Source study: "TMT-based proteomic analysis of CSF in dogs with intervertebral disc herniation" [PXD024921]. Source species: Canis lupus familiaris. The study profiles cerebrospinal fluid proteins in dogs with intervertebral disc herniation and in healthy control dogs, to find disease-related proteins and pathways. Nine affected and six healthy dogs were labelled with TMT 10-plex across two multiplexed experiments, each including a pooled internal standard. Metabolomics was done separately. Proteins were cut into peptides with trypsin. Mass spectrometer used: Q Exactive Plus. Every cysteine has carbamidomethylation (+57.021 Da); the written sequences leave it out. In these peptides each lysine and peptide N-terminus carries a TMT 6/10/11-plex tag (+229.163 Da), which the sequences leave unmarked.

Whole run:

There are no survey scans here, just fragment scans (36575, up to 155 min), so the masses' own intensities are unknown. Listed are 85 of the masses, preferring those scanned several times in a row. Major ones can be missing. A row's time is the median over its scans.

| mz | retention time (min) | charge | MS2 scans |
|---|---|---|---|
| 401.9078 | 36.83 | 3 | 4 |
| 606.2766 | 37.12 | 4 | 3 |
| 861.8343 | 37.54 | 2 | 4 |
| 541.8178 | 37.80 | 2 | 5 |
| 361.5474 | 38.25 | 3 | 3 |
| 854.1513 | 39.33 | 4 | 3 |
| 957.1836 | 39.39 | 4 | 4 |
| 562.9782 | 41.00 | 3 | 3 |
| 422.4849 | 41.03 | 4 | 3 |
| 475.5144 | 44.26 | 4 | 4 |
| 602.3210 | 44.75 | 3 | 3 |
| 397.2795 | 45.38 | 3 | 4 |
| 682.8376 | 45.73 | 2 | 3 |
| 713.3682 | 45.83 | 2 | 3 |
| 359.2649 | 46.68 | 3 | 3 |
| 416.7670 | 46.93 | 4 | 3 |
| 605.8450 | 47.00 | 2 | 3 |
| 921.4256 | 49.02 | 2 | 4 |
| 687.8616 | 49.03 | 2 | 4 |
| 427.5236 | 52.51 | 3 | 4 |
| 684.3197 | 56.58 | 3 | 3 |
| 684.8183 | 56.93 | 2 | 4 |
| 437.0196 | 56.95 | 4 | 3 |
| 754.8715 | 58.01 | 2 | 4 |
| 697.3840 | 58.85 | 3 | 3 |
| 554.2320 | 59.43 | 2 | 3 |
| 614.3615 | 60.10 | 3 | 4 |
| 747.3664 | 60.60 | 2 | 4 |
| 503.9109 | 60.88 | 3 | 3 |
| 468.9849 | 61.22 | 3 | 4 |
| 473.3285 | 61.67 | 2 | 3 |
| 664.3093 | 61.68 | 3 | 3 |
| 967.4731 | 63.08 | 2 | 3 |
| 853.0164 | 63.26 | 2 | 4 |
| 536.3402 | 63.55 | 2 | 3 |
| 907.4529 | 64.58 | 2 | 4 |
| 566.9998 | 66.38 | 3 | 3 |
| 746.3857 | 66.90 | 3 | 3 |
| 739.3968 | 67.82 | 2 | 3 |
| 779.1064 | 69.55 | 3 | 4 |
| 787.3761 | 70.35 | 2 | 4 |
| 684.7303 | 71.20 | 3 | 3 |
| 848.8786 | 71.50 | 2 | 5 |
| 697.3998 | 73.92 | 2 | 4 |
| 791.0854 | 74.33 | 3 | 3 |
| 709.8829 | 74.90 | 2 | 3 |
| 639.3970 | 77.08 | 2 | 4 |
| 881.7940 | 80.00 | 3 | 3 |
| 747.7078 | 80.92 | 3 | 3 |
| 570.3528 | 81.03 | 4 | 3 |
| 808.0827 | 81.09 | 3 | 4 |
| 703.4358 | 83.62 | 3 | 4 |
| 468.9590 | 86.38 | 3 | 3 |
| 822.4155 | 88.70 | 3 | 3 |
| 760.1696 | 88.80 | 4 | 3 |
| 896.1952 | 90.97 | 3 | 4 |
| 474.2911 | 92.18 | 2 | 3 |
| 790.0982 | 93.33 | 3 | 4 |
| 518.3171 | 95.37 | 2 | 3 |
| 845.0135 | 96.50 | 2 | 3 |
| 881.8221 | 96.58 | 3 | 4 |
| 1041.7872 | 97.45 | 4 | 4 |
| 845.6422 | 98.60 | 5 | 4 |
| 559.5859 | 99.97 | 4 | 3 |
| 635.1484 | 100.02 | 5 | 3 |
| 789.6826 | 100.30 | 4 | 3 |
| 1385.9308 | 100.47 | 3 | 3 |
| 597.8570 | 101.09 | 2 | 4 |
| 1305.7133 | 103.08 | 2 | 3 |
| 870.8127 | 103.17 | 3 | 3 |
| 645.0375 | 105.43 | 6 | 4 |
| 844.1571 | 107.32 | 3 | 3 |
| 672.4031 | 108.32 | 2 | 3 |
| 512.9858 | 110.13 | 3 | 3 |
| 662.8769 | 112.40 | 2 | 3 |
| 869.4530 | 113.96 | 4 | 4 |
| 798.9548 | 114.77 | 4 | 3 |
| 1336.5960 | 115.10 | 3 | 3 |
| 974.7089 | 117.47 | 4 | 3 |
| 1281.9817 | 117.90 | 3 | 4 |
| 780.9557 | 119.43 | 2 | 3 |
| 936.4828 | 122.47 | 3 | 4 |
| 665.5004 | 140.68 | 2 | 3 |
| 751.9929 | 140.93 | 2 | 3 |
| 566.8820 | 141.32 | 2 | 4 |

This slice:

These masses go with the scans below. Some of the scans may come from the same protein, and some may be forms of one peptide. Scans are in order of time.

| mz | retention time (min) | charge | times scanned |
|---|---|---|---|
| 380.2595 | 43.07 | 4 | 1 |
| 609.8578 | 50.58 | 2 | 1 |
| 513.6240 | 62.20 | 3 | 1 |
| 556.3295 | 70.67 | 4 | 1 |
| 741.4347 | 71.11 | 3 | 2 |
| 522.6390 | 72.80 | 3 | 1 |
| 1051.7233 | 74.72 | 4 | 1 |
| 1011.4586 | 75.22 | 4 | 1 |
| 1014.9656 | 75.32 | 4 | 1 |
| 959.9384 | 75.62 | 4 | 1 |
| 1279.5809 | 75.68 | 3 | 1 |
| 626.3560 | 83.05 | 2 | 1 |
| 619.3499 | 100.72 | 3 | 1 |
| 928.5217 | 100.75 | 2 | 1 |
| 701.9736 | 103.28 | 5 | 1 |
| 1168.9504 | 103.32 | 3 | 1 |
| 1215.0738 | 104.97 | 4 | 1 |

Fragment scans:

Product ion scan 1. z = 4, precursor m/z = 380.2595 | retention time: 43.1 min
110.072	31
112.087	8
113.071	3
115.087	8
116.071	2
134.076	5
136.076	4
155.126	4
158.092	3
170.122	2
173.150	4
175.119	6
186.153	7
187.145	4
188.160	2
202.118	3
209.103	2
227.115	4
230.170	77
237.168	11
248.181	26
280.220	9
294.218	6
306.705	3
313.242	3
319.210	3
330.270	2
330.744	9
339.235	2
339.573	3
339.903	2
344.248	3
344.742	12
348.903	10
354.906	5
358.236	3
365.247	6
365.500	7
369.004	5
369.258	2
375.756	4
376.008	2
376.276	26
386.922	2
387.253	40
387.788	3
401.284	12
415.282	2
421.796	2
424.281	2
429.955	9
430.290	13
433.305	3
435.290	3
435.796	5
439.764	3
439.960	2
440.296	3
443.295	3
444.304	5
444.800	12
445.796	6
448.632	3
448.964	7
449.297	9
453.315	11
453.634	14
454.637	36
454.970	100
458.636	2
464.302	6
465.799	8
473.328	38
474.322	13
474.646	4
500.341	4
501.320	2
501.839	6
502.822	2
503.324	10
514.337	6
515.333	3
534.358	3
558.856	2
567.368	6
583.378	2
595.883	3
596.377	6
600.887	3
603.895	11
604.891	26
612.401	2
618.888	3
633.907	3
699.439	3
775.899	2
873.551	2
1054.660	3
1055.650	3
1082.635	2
Peak assignments:
| m/z | ion |
|---|---|
| 376.276 | y1 +K |
| 473.328 | y2 +P |
| 237.168 | y2 2+ |
| 465.799 | y6 2+ |
| 294.218 | b1 2+ +K |
| 344.742 | b2 2+ +T |
| 401.284 | b3 2+ +I |
| 444.800 | b4 2+ +S |
| 348.903 | b5 3+ +R |
| 612.401 | y3-NH3 |
| 306.705 | y3-NH3 2+ |
| 699.439 | y4-NH3 |
| 435.796 | b4-H2O 2+ |
| 514.337 | b5-NH3 2+ |
| 375.756 | precursor-NH3 4+ |
| 112.087 | imm R-NH3 |
| 230.170 | cleaved tag |
| 376.008 | precursor-NH3 4+ isotope |
Candidate peptides:
#1 KTISRPK as its M+1 isotope (prob. 99%)
Source protein: Ig-like domain-containing protein (A0A8C0Q5S7)

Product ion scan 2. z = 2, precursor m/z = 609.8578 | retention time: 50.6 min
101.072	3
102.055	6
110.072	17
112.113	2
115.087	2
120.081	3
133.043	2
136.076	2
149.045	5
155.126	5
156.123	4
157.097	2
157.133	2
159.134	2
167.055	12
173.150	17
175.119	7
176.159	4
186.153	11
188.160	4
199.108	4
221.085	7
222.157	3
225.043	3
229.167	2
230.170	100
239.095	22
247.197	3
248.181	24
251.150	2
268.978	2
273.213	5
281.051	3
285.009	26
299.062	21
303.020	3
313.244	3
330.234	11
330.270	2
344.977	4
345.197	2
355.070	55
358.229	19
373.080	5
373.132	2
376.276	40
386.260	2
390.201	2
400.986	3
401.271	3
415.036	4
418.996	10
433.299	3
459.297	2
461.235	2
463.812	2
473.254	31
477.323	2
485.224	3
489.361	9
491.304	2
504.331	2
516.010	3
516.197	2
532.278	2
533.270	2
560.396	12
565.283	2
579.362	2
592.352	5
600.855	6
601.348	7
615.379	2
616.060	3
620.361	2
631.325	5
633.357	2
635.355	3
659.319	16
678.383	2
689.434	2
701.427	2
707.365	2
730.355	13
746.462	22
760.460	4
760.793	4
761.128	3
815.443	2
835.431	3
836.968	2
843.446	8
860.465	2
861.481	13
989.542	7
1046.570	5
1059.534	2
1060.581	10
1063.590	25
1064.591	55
Peak assignments:
| m/z | ion |
|---|---|
| 376.276 | y1 +K |
| 489.361 | y2 +L |
| 560.396 | y3 +A |
| 689.434 | y4 +E |
| 746.462 | y5 +G |
| 861.481 | y6 +N[Deamidated] |
| 358.229 | b1 +Q |
| 473.254 | b2 +N[Deamidated] |
| 659.319 | b4 +GE |
| 730.355 | b5 +A |
| 843.446 | b6 +L |
| 330.234 | a1 |
| 631.325 | a4 |
| 815.443 | a6 |
| 600.855 | precursor-H2O 2+ |
| 601.348 | precursor-NH3 2+ |
| 373.132 | int. N[Deamidated]GEA |
| 101.072 | imm Q |
| 102.055 | imm E |
| 230.170 | cleaved tag |
Candidate peptides:
#1 QN[Deamidated]GEALK (prob. 99%)
Source protein: Ig-like domain-containing protein (A0A8C0Q5S7)

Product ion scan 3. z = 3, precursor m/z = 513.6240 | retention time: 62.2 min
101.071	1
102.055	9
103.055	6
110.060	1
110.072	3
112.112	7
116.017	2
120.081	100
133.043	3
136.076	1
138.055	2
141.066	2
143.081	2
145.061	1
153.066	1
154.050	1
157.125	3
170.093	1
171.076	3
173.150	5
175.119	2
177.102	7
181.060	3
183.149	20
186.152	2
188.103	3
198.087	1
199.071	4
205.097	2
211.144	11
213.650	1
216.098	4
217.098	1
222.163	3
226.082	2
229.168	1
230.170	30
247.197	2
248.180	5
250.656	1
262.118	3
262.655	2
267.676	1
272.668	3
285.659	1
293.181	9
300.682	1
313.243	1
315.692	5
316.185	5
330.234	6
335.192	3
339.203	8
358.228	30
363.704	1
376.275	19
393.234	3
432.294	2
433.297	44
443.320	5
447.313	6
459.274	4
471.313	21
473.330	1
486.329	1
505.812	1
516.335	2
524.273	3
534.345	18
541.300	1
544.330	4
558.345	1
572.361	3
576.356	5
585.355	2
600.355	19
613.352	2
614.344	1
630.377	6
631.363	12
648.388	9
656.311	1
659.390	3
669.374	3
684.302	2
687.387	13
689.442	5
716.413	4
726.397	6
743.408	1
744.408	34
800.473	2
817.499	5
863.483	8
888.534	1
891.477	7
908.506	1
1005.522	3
Peak assignments:
| m/z | ion |
|---|---|
| 376.275 | y1 +K |
| 433.297 | y2 +G |
| 534.345 | y3 +T |
| 267.676 | y3 2+ |
| 648.388 | y4 +N |
| 358.228 | b1 +Q |
| 471.313 | b2 +I |
| 600.355 | b3 +E |
| 687.387 | b4 +S |
| 744.408 | b5 +G |
| 891.477 | b6 +F |
| 1005.522 | b7 +N |
| 516.335 | y3-H2O |
| 630.377 | y4-H2O |
| 631.363 | y4-NH3 |
| 315.692 | y4-H2O 2+ |
| 316.185 | y4-NH3 2+ |
| 669.374 | b4-H2O |
| 726.397 | b5-H2O |
| 330.234 | a1 |
| 443.320 | a2 |
| 572.361 | a3 |
| 659.390 | a4 |
| 716.413 | a5 |
| 863.483 | a6 |
| 145.061 | int. SG |
| 177.102 | int. GF-CO |
| 188.103 | int. NT-CO |
| 198.087 | int. NT-H2O |
| 205.097 | int. GF |
| 216.098 | int. NT |
| 262.118 | int. FN |
| 101.071 | imm Q |
| 102.055 | imm E |
| 120.081 | imm F |
| 230.170 | cleaved tag |
Candidate peptides:
#1 QIESGFNTGK (prob. 99%)
Source protein: Ig-like domain-containing protein (A0A8C0Q5S7)

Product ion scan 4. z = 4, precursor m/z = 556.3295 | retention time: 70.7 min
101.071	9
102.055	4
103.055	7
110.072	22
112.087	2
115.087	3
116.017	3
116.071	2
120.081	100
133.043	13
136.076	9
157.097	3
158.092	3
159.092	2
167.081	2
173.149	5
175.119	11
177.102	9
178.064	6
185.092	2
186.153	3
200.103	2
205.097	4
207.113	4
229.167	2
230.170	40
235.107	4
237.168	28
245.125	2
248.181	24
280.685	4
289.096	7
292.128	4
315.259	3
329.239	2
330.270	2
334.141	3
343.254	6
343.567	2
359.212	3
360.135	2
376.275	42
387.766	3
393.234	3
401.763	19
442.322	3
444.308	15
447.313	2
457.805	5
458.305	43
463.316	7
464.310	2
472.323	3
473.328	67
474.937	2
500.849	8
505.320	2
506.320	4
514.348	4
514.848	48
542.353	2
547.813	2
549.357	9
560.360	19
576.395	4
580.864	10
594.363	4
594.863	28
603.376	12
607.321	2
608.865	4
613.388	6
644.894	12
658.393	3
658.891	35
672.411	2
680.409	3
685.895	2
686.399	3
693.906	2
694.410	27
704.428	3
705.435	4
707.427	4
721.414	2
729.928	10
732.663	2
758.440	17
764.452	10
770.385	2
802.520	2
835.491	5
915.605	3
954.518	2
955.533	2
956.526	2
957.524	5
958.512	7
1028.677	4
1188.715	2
Peak assignments:
| m/z | ion |
|---|---|
| 376.275 | y1 +K |
| 473.328 | y2 +P |
| 237.168 | y2 2+ |
| 560.360 | y3 +S |
| 280.685 | y3 2+ |
| 707.427 | y4 +F |
| 764.452 | y5 +G |
| 835.491 | y6 +A |
| 802.520 | b3 +KSQ |
| 401.763 | b3 2+ |
| 915.605 | b4 +L |
| 458.305 | b4 2+ |
| 1028.677 | b5 +I |
| 514.848 | b5 2+ |
| 1188.715 | b6 +C |
| 594.863 | b6 2+ |
| 658.891 | b7 2+ +Q |
| 694.410 | b8 2+ +A |
| 729.928 | b9 2+ +A |
| 758.440 | b10 2+ +G |
| 542.353 | y3-H2O |
| 685.895 | b8-NH3 2+ |
| 721.414 | b9-NH3 2+ |
| 157.097 | int. SP-CO |
| 167.081 | int. SP-H2O |
| 177.102 | int. GF-CO |
| 185.092 | int. SP |
| 200.103 | int. QA |
| 205.097 | int. GF |
| 207.113 | int. FS-CO |
| 235.107 | int. FS |
| 289.096 | int. CQ |
| 292.128 | int. GFS |
| 360.135 | int. CQA |
| 101.071 | imm Q |
| 120.081 | imm F |
| 133.043 | imm C(cam) |
| 230.170 | cleaved tag |
| 686.399 | b8-NH3 2+ isotope |
Candidate peptides:
#1 KSQLICQAAGFSPK (prob. 99%)
Source protein: Ig-like domain-containing protein (A0A8C0Q5S7)

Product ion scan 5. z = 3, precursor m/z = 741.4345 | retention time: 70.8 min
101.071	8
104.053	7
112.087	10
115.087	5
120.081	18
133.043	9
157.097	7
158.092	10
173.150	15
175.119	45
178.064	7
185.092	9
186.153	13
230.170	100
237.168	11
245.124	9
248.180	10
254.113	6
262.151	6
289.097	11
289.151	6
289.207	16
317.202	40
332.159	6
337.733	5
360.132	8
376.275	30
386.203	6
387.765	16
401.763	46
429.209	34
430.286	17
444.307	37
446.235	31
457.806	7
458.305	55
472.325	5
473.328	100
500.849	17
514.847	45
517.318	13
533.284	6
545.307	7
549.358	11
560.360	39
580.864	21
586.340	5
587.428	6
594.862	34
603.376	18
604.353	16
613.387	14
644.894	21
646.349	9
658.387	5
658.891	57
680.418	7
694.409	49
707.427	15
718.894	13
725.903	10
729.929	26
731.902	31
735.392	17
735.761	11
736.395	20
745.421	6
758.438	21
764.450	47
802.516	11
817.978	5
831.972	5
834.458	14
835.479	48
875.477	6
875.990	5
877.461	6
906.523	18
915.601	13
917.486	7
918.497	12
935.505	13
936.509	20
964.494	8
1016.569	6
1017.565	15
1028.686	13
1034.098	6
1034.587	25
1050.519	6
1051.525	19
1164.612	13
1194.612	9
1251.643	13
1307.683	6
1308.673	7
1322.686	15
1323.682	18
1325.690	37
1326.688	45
Same neutral mass as scan 4, in a different charge state and at about the same time. The peaks in common include that scan's b10 2+, y1, y2, y2 2+, y3, y4, y5 and y6.
Peak assignments:
| m/z | ion |
|---|---|
| 376.275 | y1 +K |
| 473.328 | y2 +P |
| 237.168 | y2 2+ |
| 560.360 | y3 +S |
| 707.427 | y4 +F |
| 764.450 | y5 +G |
| 835.479 | y6 +A |
| 906.523 | y7 +A |
| 1034.587 | y8 +Q |
| 1194.612 | y9 +C |
| 587.428 | b1 +K |
| 337.733 | b2 2+ +S |
| 802.516 | b3 +Q |
| 401.763 | b3 2+ |
| 915.601 | b4 +L |
| 458.305 | b4 2+ |
| 1028.686 | b5 +I |
| 514.847 | b5 2+ |
| 594.862 | b6 2+ +C |
| 658.891 | b7 2+ +Q |
| 694.409 | b8 2+ +A |
| 729.929 | b9 2+ +A |
| 758.438 | b10 2+ +G |
| 831.972 | b11 2+ +F |
| 1016.569 | y8-H2O |
| 1017.565 | y8-NH3 |
| 735.761 | precursor-NH3 3+ |
| 157.097 | int. SP-CO |
| 185.092 | int. SP |
| 289.097 | int. CQ |
| 332.159 | int. FSP |
| 360.132 | int. CQA |
| 101.071 | imm Q |
| 120.081 | imm F |
| 133.043 | imm C(cam) |
| 230.170 | cleaved tag |
Candidate peptides:
#1 KSQLICQAAGFSPK (prob. 99%)
Source protein: Ig-like domain-containing protein (A0A8C0Q5S7)

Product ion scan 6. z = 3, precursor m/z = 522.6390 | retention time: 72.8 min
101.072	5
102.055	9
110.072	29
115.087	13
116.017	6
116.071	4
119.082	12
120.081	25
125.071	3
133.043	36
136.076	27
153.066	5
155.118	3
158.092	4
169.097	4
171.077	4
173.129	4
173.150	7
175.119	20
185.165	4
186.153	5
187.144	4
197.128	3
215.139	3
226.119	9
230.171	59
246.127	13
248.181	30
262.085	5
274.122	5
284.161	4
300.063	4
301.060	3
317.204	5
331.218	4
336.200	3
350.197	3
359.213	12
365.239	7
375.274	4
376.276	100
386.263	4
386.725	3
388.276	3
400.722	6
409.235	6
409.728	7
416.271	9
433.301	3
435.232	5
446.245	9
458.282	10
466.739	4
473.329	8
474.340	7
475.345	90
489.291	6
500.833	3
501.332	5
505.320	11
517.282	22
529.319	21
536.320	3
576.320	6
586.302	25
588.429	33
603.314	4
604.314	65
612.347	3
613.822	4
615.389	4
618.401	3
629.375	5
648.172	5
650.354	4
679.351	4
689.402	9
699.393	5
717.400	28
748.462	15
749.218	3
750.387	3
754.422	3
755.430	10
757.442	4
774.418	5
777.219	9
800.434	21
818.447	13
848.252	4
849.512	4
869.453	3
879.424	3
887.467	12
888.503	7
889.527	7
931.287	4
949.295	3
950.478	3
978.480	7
Peak assignments:
| m/z | ion |
|---|---|
| 376.276 | y1 +K |
| 475.345 | y2 +V |
| 588.429 | y3 +L |
| 748.462 | y4 +C |
| 849.512 | y5 +T |
| 359.213 | b1 +E |
| 446.245 | b2 +S |
| 517.282 | b3 +A |
| 604.314 | b4 +S |
| 717.400 | b5 +L |
| 818.447 | b6 +T |
| 978.480 | b7 +C |
| 586.302 | b4-H2O |
| 699.393 | b5-H2O |
| 800.434 | b6-H2O |
| 331.218 | a1 |
| 489.291 | a3 |
| 576.320 | a4 |
| 689.402 | a5 |
| 950.478 | a7 |
| 187.144 | int. LT-CO |
| 197.128 | int. LT-H2O |
| 215.139 | int. LT |
| 246.127 | int. CL-CO |
| 262.085 | int. TC |
| 274.122 | int. CL |
| 102.055 | imm E |
| 133.043 | imm C(cam) |
| 230.171 | cleaved tag |
Candidate peptides:
#1 ESASLTCLVK (prob. 99%)
Source protein: Ig-like domain-containing protein (A0A8C0Q5S7)

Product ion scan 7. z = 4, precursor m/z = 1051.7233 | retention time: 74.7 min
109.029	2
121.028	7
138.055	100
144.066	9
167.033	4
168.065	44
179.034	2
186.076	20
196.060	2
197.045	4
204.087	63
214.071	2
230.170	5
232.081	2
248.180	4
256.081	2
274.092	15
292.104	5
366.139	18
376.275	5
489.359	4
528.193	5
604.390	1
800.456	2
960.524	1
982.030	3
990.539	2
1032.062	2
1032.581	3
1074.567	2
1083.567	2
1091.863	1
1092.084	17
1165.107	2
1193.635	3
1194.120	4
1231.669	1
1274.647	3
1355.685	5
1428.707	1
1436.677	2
Peak assignments:
| m/z | ion |
|---|---|
| 376.275 | y1 +K |
| 489.359 | y2 +I |
| 604.390 | y3 +D |
| 960.524 | y6 +NNQ |
| 1231.669 | y9 +SAI |
| 138.055 | oxonium HexNAc fragment |
| 144.066 | oxonium HexNAc fragment |
| 168.065 | oxonium HexNAc-2H2O |
| 186.076 | oxonium HexNAc-H2O |
| 204.087 | oxonium HexNAc |
| 274.092 | oxonium NeuAc-H2O |
| 292.104 | oxonium NeuAc |
| 366.139 | oxonium HexHexNAc |
| 528.193 | oxonium Hex2HexNAc |
| 990.539 | Y0 2+ |
| 1092.084 | Y1 2+ |
| 1165.107 | Y1+Fuc 2+ |
| 1193.635 | Y2 2+ |
| 1274.647 | Y3 2+ |
| 1355.685 | Y4 2+ |
| 1436.677 | Y5 2+ |
| 230.170 | cleaved tag |
Candidate peptides:
#1 YEN[Glycan:HexNAc4Hex6Fuc1NeuAc1]LSAINNQDIK as its M+2 isotope (prob. 90%)
Source protein: Ig-like domain-containing protein (A0A8C0Q5S7)

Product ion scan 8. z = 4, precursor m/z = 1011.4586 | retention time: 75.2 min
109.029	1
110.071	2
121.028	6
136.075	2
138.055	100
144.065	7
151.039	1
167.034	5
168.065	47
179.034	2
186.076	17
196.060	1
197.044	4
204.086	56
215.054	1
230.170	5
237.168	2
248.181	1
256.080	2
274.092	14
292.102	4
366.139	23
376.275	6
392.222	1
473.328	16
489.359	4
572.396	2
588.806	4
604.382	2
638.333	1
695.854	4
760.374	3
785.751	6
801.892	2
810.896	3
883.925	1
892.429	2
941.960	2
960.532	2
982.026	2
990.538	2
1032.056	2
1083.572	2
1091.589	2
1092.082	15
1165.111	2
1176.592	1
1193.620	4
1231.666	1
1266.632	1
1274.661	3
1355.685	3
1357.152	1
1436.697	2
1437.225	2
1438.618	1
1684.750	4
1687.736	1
Peak assignments:
| m/z | ion |
|---|---|
| 376.275 | y1 +K |
| 489.359 | y2 +I |
| 604.382 | y3 +D |
| 960.532 | y6 +NNQ |
| 138.055 | oxonium HexNAc fragment |
| 144.065 | oxonium HexNAc fragment |
| 168.065 | oxonium HexNAc-2H2O |
| 186.076 | oxonium HexNAc-H2O |
| 204.086 | oxonium HexNAc |
| 366.139 | oxonium HexHexNAc |
| 990.538 | Y0 2+ |
| 1092.082 | Y1 2+ |
| 1165.111 | Y1+Fuc 2+ |
| 1193.620 | Y2 2+ |
| 1274.661 | Y3 2+ |
| 1355.685 | Y4 2+ |
| 1436.697 | Y5 2+ |
| 136.075 | imm Y |
| 230.170 | cleaved tag |
Candidate peptides:
#1 YENLSAINNQDIK with an N-glycan of about 2061 Da, composition not settled, taking the precursor as the M+2 isotope peak (prob. 90%)
Source protein: Ig-like domain-containing protein (A0A8C0Q5S7)

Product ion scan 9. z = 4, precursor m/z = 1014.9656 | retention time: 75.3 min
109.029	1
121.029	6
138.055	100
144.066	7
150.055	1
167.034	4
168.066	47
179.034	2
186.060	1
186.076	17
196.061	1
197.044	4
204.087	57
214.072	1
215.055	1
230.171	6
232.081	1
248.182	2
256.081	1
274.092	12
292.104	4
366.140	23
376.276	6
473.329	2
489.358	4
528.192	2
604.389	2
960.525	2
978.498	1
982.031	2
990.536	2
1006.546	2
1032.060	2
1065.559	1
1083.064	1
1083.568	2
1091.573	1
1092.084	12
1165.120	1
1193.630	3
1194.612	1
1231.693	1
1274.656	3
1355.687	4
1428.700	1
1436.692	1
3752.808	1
Peak assignments:
| m/z | ion |
|---|---|
| 376.276 | y1 +K |
| 489.358 | y2 +I |
| 604.389 | y3 +D |
| 960.525 | y6 +NNQ |
| 1231.693 | y9 +SAI |
| 138.055 | oxonium HexNAc fragment |
| 144.066 | oxonium HexNAc fragment |
| 168.066 | oxonium HexNAc-2H2O |
| 186.076 | oxonium HexNAc-H2O |
| 204.087 | oxonium HexNAc |
| 366.140 | oxonium HexHexNAc |
| 528.192 | oxonium Hex2HexNAc |
| 990.536 | Y0 2+ |
| 1092.084 | Y1 2+ |
| 1165.120 | Y1+Fuc 2+ |
| 1193.630 | Y2 2+ |
| 1274.656 | Y3 2+ |
| 1355.687 | Y4 2+ |
| 1436.692 | Y5 2+ |
| 230.171 | cleaved tag |
Candidate peptides:
#1 YENLSAINNQDIK plus an N-glycan near 2077 Da; its composition is open (prob. 90%)
Source protein: Ig-like domain-containing protein (A0A8C0Q5S7)

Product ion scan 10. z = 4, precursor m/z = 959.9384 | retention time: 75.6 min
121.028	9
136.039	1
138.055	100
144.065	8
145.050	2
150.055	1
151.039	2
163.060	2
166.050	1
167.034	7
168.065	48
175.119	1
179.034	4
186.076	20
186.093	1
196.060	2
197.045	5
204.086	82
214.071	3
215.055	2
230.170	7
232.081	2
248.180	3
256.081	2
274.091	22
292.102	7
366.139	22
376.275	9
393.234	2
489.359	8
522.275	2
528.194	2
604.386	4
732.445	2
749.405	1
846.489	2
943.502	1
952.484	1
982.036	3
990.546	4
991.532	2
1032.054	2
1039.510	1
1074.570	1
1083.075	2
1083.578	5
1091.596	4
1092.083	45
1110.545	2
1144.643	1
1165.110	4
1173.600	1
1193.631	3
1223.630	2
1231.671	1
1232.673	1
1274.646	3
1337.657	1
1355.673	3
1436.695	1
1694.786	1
Peak assignments:
| m/z | ion |
|---|---|
| 376.275 | y1 +K |
| 489.359 | y2 +I |
| 604.386 | y3 +D |
| 732.445 | y4 +Q |
| 846.489 | y5 +N |
| 1144.643 | y8 +AIN |
| 1231.671 | y9 +S |
| 393.234 | b1 +Y |
| 522.275 | b2 +E |
| 749.405 | b4 +NL |
| 943.502 | y6-NH3 |
| 138.055 | oxonium HexNAc fragment |
| 144.065 | oxonium HexNAc fragment |
| 168.065 | oxonium HexNAc-2H2O |
| 186.076 | oxonium HexNAc-H2O |
| 204.086 | oxonium HexNAc |
| 274.091 | oxonium NeuAc-H2O |
| 292.102 | oxonium NeuAc |
| 366.139 | oxonium HexHexNAc |
| 528.194 | oxonium Hex2HexNAc |
| 990.546 | Y0 2+ |
| 1092.083 | Y1 2+ |
| 1165.110 | Y1+Fuc 2+ |
| 1193.631 | Y2 2+ |
| 1274.646 | Y3 2+ |
| 1355.673 | Y4 2+ |
| 1436.695 | Y5 2+ |
| 230.170 | cleaved tag |
| 1232.673 | y9 isotope |
Candidate peptides:
#1 YEN[Glycan:HexNAc3Hex5Fuc1NeuAc1]LSAINNQDIK (prob. 90%)
Source protein: Ig-like domain-containing protein (A0A8C0Q5S7)

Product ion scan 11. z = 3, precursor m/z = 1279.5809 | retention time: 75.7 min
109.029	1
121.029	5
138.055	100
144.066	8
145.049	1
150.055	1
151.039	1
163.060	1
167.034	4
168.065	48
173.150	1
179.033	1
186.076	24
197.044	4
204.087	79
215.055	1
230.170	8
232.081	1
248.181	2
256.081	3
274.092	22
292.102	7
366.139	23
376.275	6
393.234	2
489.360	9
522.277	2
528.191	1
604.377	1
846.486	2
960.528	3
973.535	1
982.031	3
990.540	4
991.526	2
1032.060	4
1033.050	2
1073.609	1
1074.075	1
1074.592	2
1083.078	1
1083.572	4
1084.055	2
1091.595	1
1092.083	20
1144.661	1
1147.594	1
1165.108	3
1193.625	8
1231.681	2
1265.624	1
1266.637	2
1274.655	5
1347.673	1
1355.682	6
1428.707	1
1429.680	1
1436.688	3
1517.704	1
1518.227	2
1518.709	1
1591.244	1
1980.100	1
Peak assignments:
| m/z | ion |
|---|---|
| 376.275 | y1 +K |
| 489.360 | y2 +I |
| 604.377 | y3 +D |
| 846.486 | y5 +NQ |
| 960.528 | y6 +N |
| 1073.609 | y7 +I |
| 1144.661 | y8 +A |
| 1231.681 | y9 +S |
| 393.234 | b1 +Y |
| 522.277 | b2 +E |
| 138.055 | oxonium HexNAc fragment |
| 144.066 | oxonium HexNAc fragment |
| 168.065 | oxonium HexNAc-2H2O |
| 186.076 | oxonium HexNAc-H2O |
| 204.087 | oxonium HexNAc |
| 274.092 | oxonium NeuAc-H2O |
| 292.102 | oxonium NeuAc |
| 366.139 | oxonium HexHexNAc |
| 528.191 | oxonium Hex2HexNAc |
| 990.540 | Y0 2+ |
| 1092.083 | Y1 2+ |
| 1165.108 | Y1+Fuc 2+ |
| 1193.625 | Y2 2+ |
| 1266.637 | Y2+Fuc 2+ |
| 1274.655 | Y3 2+ |
| 1355.682 | Y4 2+ |
| 1436.688 | Y5 2+ |
| 1980.100 | Y0 |
| 230.170 | cleaved tag |
Candidate peptides:
#1 YEN[Glycan:HexNAc3Hex5Fuc1NeuAc1]LSAINNQDIK (prob. 90%)
Source protein: Ig-like domain-containing protein (A0A8C0Q5S7)

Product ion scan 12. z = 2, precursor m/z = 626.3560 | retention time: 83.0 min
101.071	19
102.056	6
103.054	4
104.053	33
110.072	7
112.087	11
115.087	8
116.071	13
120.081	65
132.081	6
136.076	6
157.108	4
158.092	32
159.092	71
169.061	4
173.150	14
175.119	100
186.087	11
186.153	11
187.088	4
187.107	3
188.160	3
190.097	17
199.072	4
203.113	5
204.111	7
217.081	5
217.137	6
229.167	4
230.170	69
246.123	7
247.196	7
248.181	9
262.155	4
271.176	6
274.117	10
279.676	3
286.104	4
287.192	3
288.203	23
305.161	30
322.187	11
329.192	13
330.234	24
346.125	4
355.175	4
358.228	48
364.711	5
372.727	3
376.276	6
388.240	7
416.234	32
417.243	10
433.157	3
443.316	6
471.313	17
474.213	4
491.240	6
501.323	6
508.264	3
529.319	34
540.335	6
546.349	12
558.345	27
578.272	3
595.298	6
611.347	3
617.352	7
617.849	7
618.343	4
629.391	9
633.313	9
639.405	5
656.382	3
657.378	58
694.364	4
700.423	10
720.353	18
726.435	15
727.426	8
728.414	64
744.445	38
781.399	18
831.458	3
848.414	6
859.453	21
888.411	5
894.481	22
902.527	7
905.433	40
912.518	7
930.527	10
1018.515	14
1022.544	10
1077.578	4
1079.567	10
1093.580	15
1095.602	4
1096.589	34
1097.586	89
Peak assignments:
| m/z | ion |
|---|---|
| 175.119 | y1 +R |
| 322.187 | y2 +F |
| 508.264 | y3 +W |
| 595.298 | y4 +S |
| 694.364 | y5 +V |
| 781.399 | y6 +S |
| 894.481 | y7 +I |
| 358.228 | b1 +Q |
| 471.313 | b2 +I |
| 558.345 | b3 +S |
| 744.445 | b5 +VS |
| 930.527 | b6 +W |
| 157.108 | y1-H2O |
| 158.092 | y1-NH3 |
| 305.161 | y2-NH3 |
| 491.240 | y3-NH3 |
| 578.272 | y4-NH3 |
| 540.335 | b3-H2O |
| 639.405 | b4-H2O |
| 726.435 | b5-H2O |
| 912.518 | b6-H2O |
| 330.234 | a1 |
| 443.316 | a2 |
| 902.527 | a6 |
| 617.352 | precursor-H2O 2+ |
| 101.071 | imm Q |
| 112.087 | imm R-NH3 |
| 120.081 | imm F |
| 159.092 | imm W |
| 230.170 | cleaved tag |
| 617.849 | precursor-H2O 2+ isotope |
Candidate peptides:
#1 QISVSWFR (prob. 99%)
Source protein: Ig-like domain-containing protein (A0A8C0Q5S7)
Probable second peptide in the scan: GELQAMLGQSSEELR/3 at m/z 626.33, with y2 288.203, b2 416.234, y3 417.243, b3 529.319, b4 657.378, y6 720.353, b5 728.414, y7 848.414, b6 859.453, y8 905.433, y9 1018.515

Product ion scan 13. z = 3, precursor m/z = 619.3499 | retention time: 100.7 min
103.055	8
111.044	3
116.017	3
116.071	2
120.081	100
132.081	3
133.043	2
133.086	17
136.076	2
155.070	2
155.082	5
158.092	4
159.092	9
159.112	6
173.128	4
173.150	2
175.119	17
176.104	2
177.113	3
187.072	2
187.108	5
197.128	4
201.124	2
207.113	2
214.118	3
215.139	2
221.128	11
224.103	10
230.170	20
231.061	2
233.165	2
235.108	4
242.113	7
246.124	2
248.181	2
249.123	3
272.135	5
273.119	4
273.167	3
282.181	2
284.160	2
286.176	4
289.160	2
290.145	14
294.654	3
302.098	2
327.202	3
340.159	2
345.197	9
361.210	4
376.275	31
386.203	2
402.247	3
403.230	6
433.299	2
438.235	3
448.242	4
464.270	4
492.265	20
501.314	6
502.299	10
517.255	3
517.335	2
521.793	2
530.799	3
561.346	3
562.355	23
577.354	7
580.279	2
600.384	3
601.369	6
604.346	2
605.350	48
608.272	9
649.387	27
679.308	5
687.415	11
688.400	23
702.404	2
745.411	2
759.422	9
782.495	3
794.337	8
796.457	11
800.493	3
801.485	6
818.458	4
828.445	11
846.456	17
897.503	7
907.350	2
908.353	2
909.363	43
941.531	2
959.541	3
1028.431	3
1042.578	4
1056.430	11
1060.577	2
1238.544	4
Peak assignments:
| m/z | ion |
|---|---|
| 376.275 | y1 +K |
| 562.355 | y2 +W |
| 649.387 | y3 +S |
| 796.457 | y4 +F |
| 897.503 | y5 +T |
| 345.197 | b1 +D |
| 492.265 | b2 +F |
| 605.350 | b3 +L |
| 702.404 | b4 +P |
| 759.422 | b5 +G |
| 846.456 | b6 +S |
| 959.541 | b7 +I |
| 273.167 | y2-NH3 2+ |
| 828.445 | b6-H2O |
| 941.531 | b7-H2O |
| 1042.578 | b8-H2O |
| 464.270 | a2 |
| 577.354 | a3 |
| 818.458 | a6 |
| 155.082 | int. PG |
| 173.128 | int. SI-CO |
| 197.128 | int. IT-H2O |
| 201.124 | int. SI |
| 207.113 | int. FS-CO |
| 215.139 | int. IT |
| 221.128 | int. TF-CO |
| 224.103 | int. PGS-H2O |
| 235.108 | int. FS |
| 242.113 | int. PGS |
| 249.123 | int. TF |
| 120.081 | imm F |
| 159.092 | imm W |
| 230.170 | cleaved tag |
Candidate peptides:
#1 DFLPGSITFSWK (prob. 99%)
Source protein: Ig-like domain-containing protein (A0A8C0Q5S7)
Probable second peptide in the scan: MSCADDFLSVVLNR/3 at m/z 619.31, with y1 175.119, y2 289.160, y3 402.247, b2 448.242, y4 501.314, y5 600.384, b3 608.272, b4 679.308, y6 687.415, b5 794.337, y7 800.493, b6 909.363, b7 1056.430

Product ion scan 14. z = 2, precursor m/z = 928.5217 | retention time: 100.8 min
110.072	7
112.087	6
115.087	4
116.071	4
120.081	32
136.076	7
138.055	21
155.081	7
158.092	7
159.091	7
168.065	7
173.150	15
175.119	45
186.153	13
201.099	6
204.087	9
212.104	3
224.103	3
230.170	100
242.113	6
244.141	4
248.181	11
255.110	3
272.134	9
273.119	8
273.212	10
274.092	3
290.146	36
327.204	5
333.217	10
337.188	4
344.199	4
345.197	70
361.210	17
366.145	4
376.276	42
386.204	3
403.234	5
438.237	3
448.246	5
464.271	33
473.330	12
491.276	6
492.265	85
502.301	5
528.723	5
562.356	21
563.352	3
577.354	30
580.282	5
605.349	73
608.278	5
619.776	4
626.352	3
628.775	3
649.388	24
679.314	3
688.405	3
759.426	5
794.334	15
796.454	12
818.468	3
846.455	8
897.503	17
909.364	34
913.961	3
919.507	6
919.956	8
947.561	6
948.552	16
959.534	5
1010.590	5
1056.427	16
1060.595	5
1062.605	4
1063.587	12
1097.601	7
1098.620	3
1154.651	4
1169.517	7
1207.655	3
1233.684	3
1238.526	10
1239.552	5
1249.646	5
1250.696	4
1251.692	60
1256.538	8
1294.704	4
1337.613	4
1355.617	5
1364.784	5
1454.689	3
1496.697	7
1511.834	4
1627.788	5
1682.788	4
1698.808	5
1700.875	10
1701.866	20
The same neutral mass as scan 13, in a different charge state and at about the same time. Recurring here: that scan's b5, b6, b7, y1, y2, y3, y4 and y5.
Peak assignments:
| m/z | ion |
|---|---|
| 376.276 | y1 +K |
| 562.356 | y2 +W |
| 649.388 | y3 +S |
| 796.454 | y4 +F |
| 897.503 | y5 +T |
| 1010.590 | y6 +I |
| 1154.651 | y8 +GS |
| 1251.692 | y9 +P |
| 626.352 | y9 2+ |
| 1364.784 | y10 +L |
| 1511.834 | y11 +F |
| 345.197 | b1 +D |
| 492.265 | b2 +F |
| 605.349 | b3 +L |
| 759.426 | b5 +PG |
| 846.455 | b6 +S |
| 959.534 | b7 +I |
| 1060.595 | b8 +T |
| 1207.655 | b9 +F |
| 1233.684 | y9-H2O |
| 464.271 | a2 |
| 577.354 | a3 |
| 919.507 | precursor-H2O 2+ |
| 155.081 | int. PG |
| 224.103 | int. PGS-H2O |
| 242.113 | int. PGS |
| 120.081 | imm F |
| 159.091 | imm W |
| 230.170 | cleaved tag |
Candidate peptides:
#1 DFLPGSITFSWK (prob. 99%)
Source protein: Ig-like domain-containing protein (A0A8C0Q5S7)
Probable second peptide in the scan: MSCADDFLSVVLNR/2 at m/z 928.47, with y1 175.119, b3 608.278, b4 679.314, b5 794.334, b6 909.364, y8 947.561, b7 1056.427, b8 1169.517, b10 1355.617, b11 1454.689

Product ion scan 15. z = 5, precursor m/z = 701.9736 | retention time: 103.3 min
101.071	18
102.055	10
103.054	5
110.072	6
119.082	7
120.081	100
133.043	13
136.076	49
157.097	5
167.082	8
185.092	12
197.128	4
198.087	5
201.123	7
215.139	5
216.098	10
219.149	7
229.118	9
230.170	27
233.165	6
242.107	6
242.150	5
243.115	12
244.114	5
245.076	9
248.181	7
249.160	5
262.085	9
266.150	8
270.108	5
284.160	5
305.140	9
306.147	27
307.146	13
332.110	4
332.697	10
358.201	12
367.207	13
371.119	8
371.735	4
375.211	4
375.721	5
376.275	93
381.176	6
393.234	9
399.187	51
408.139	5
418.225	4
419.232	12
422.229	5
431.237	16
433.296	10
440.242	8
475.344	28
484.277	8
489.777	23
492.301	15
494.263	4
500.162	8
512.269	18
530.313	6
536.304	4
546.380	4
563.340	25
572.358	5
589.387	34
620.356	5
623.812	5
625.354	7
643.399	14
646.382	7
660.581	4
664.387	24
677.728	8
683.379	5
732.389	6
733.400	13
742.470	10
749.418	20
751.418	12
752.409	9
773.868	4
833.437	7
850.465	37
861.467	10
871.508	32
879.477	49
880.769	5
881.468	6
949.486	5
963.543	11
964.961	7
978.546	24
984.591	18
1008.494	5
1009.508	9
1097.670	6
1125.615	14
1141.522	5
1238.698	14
Peak assignments:
| m/z | ion |
|---|---|
| 376.275 | y1 +K |
| 475.344 | y2 +V |
| 589.387 | y3 +N |
| 749.418 | y4 +C |
| 375.211 | y4 2+ |
| 850.465 | y5 +T |
| 963.543 | y6 +I |
| 393.234 | b1 +Y |
| 492.301 | b2 +V |
| 563.340 | b3 +A |
| 664.387 | b4 +T |
| 751.418 | b5 +S |
| 879.477 | b6 +Q |
| 978.546 | b7 +V |
| 1125.615 | b8 +F |
| 1238.698 | b9 +L |
| 572.358 | y3-NH3 |
| 732.389 | y4-NH3 |
| 833.437 | y5-NH3 |
| 646.382 | b4-H2O |
| 861.467 | b6-H2O |
| 157.097 | int. PS-CO |
| 167.082 | int. PS-H2O |
| 185.092 | int. PS |
| 197.128 | int. IT-H2O |
| 198.087 | int. SQ-H2O |
| 201.123 | int. DI-CO |
| 215.139 | int. IT |
| 216.098 | int. SQ |
| 229.118 | int. DI |
| 242.150 | int. IQ |
| 245.076 | int. DE |
| 262.085 | int. TC |
| 266.150 | int. PSV-H2O |
| 284.160 | int. PSV |
| 332.110 | int. SDE |
| 399.187 | int. PSVD |
| 408.139 | int. DEY |
| 512.269 | int. PSVDI |
| 625.354 | int. PSVDII |
| 101.071 | imm Q |
| 102.055 | imm E |
| 120.081 | imm F |
| 133.043 | imm C(cam) |
| 136.076 | imm Y |
| 230.170 | cleaved tag |
Candidate peptides:
#1 YVATSQVFLPSVDIIQGSDEYITCNVK as its M+1 isotope (prob. 98%)
Source protein: Ig-like domain-containing protein (A0A8C0Q5S7)

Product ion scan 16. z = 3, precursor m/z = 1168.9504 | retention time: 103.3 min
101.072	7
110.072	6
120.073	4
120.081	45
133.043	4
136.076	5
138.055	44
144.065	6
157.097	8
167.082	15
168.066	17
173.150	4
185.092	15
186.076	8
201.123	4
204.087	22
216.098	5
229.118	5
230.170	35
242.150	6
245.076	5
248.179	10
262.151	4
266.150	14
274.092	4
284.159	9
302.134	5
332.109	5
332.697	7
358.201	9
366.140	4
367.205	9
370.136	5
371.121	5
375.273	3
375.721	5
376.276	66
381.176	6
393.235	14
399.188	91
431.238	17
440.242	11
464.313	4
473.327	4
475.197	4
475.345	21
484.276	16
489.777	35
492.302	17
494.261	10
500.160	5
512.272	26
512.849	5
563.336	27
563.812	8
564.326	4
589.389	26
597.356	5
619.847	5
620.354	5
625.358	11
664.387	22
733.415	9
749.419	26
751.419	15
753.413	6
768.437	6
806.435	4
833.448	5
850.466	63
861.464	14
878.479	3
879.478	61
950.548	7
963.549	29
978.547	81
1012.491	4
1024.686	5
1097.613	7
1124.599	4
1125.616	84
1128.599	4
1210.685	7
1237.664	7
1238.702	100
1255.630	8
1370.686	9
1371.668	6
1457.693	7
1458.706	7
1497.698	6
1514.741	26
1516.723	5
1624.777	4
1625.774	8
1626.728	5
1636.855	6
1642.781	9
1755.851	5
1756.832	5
Peak assignments:
| m/z | ion |
|---|---|
| 376.276 | y1 +K |
| 475.345 | y2 +V |
| 589.389 | y3 +N |
| 749.419 | y4 +C |
| 850.466 | y5 +T |
| 963.549 | y6 +I |
| 563.812 | y7 2+ +Y |
| 1370.686 | y9 +DE |
| 1514.741 | y11 +GS |
| 1642.781 | y12 +Q |
| 393.235 | b1 +Y |
| 492.302 | b2 +V |
| 563.336 | b3 +A |
| 664.387 | b4 +T |
| 751.419 | b5 +S |
| 879.478 | b6 +Q |
| 978.547 | b7 +V |
| 1125.616 | b8 +F |
| 1238.702 | b9 +L |
| 833.448 | y5-NH3 |
| 1497.698 | y11-NH3 |
| 1624.777 | y12-H2O |
| 1625.774 | y12-NH3 |
| 1255.630 | y20-NH3 2+ |
| 733.415 | b5-H2O |
| 861.464 | b6-H2O |
| 464.313 | a2 |
| 950.548 | a7 |
| 1097.613 | a8 |
| 157.097 | int. PS-CO |
| 167.082 | int. PS-H2O |
| 185.092 | int. PS |
| 201.123 | int. DI-CO |
| 216.098 | int. SQ |
| 229.118 | int. DI |
| 242.150 | int. IQ |
| 245.076 | int. DE |
| 266.150 | int. PSV-H2O |
| 284.159 | int. PSV |
| 302.134 | int. SVD |
| 332.109 | int. SDE |
| 399.188 | int. PSVD |
| 475.197 | int. TCNV |
| 512.272 | int. PSVDI |
| 625.358 | int. PSVDII |
| 101.072 | imm Q |
| 120.081 | imm F |
| 133.043 | imm C(cam) |
| 136.076 | imm Y |
| 230.170 | cleaved tag |
Candidate peptides:
#1 YVATSQVFLPSVDIIQGSDEYITCNVK (prob. 99%)
Source protein: Ig-like domain-containing protein (A0A8C0Q5S7)

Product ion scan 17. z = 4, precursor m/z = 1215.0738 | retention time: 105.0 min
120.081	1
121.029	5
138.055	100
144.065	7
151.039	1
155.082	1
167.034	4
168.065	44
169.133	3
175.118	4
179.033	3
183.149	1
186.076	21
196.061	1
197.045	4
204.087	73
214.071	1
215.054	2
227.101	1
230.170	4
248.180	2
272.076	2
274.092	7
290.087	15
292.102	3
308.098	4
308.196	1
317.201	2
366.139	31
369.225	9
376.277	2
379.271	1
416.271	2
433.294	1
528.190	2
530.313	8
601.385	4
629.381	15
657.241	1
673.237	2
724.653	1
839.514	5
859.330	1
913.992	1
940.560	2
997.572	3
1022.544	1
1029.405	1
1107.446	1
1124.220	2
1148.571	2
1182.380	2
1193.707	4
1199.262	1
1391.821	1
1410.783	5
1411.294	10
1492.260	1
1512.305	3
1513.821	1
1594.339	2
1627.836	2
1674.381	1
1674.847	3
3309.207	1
Peak assignments:
| m/z | ion |
|---|---|
| 175.118 | y1 +R |
| 369.225 | y3 +PP |
| 317.201 | b1 +S |
| 416.271 | b2 +V |
| 530.313 | b3 +N |
| 629.381 | b4 +V |
| 839.514 | b6 +PI |
| 940.560 | b7 +T |
| 997.572 | b8 +G |
| 1193.707 | b10 +PV |
| 1391.821 | b12 +PT |
| 601.385 | a4 |
| 138.055 | oxonium HexNAc fragment |
| 144.065 | oxonium HexNAc fragment |
| 168.065 | oxonium HexNAc-2H2O |
| 186.076 | oxonium HexNAc-H2O |
| 204.087 | oxonium HexNAc |
| 366.139 | oxonium HexHexNAc |
| 528.190 | oxonium Hex2HexNAc |
| 1410.783 | Y1 2+ |
| 1512.305 | Y2 2+ |
| 1674.381 | Y4 2+ |
| 155.082 | int. GP |
| 308.196 | int. IPP |
| 120.081 | imm F |
| 230.170 | cleaved tag |
| 1411.294 | Y1 2+ isotope |
Candidate peptides:
#1 SVNVPITGPVPTSPNVTVFIPPR, glycosylated (about 2239 Da of glycan, composition uncertain), taking the precursor as the M+1 isotope peak (prob. 90%)
Source protein: Ig-like domain-containing protein (A0A8C0Q5S7)

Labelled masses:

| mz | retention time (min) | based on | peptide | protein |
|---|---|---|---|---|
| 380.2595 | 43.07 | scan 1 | KTISRPK as its M+1 isotope | Ig-like domain-containing protein (A0A8C0Q5S7) |
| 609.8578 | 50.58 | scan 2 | QN[Deamidated]GEALK | Ig-like domain-containing protein (A0A8C0Q5S7) |
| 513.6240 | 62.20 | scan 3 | QIESGFNTGK | Ig-like domain-containing protein (A0A8C0Q5S7) |
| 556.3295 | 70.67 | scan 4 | KSQLICQAAGFSPK | Ig-like domain-containing protein (A0A8C0Q5S7) |
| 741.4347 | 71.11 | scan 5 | KSQLICQAAGFSPK | Ig-like domain-containing protein (A0A8C0Q5S7) |
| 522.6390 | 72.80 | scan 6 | ESASLTCLVK | Ig-like domain-containing protein (A0A8C0Q5S7) |
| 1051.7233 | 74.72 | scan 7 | YEN[Glycan:HexNAc4Hex6Fuc1NeuAc1]LSAINNQDIK as its M+2 isotope | Ig-like domain-containing protein (A0A8C0Q5S7) |
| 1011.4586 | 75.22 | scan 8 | YENLSAINNQDIK plus an N-glycan near 2061 Da; its composition is open, taking the precursor as the M+2 isotope peak | Ig-like domain-containing protein (A0A8C0Q5S7) |
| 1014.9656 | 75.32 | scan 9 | YENLSAINNQDIK plus an N-glycan near 2077 Da; its composition is open | Ig-like domain-containing protein (A0A8C0Q5S7) |
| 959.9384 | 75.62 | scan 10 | YEN[Glycan:HexNAc3Hex5Fuc1NeuAc1]LSAINNQDIK | Ig-like domain-containing protein (A0A8C0Q5S7) |
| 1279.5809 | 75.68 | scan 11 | YEN[Glycan:HexNAc3Hex5Fuc1NeuAc1]LSAINNQDIK | Ig-like domain-containing protein (A0A8C0Q5S7) |
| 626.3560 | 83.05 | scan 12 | QISVSWFR | Ig-like domain-containing protein (A0A8C0Q5S7) |
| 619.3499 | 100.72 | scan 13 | DFLPGSITFSWK | Ig-like domain-containing protein (A0A8C0Q5S7) |
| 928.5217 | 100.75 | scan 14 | DFLPGSITFSWK | Ig-like domain-containing protein (A0A8C0Q5S7) |
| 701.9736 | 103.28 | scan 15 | YVATSQVFLPSVDIIQGSDEYITCNVK as its M+1 isotope | Ig-like domain-containing protein (A0A8C0Q5S7) |
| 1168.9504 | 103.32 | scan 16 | YVATSQVFLPSVDIIQGSDEYITCNVK | Ig-like domain-containing protein (A0A8C0Q5S7) |
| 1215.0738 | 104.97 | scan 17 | SVNVPITGPVPTSPNVTVFIPPR with an N-glycan of about 2239 Da, composition not settled, taking the precursor as the M+1 isotope peak | Ig-like domain-containing protein (A0A8C0Q5S7) |

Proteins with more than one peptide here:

- Scans 1, 2, 3, 4, 5, 6, 7, 8, 9, 10, 11, 12, 13, 14, 15, 16 and 17: 10 peptides of Ig-like domain-containing protein (A0A8C0Q5S7). These scans cover residues 7-31, 42-68, 75-97, 107-128, 132-141, 240-246, 294-300 and 323-332 of its 485 residues.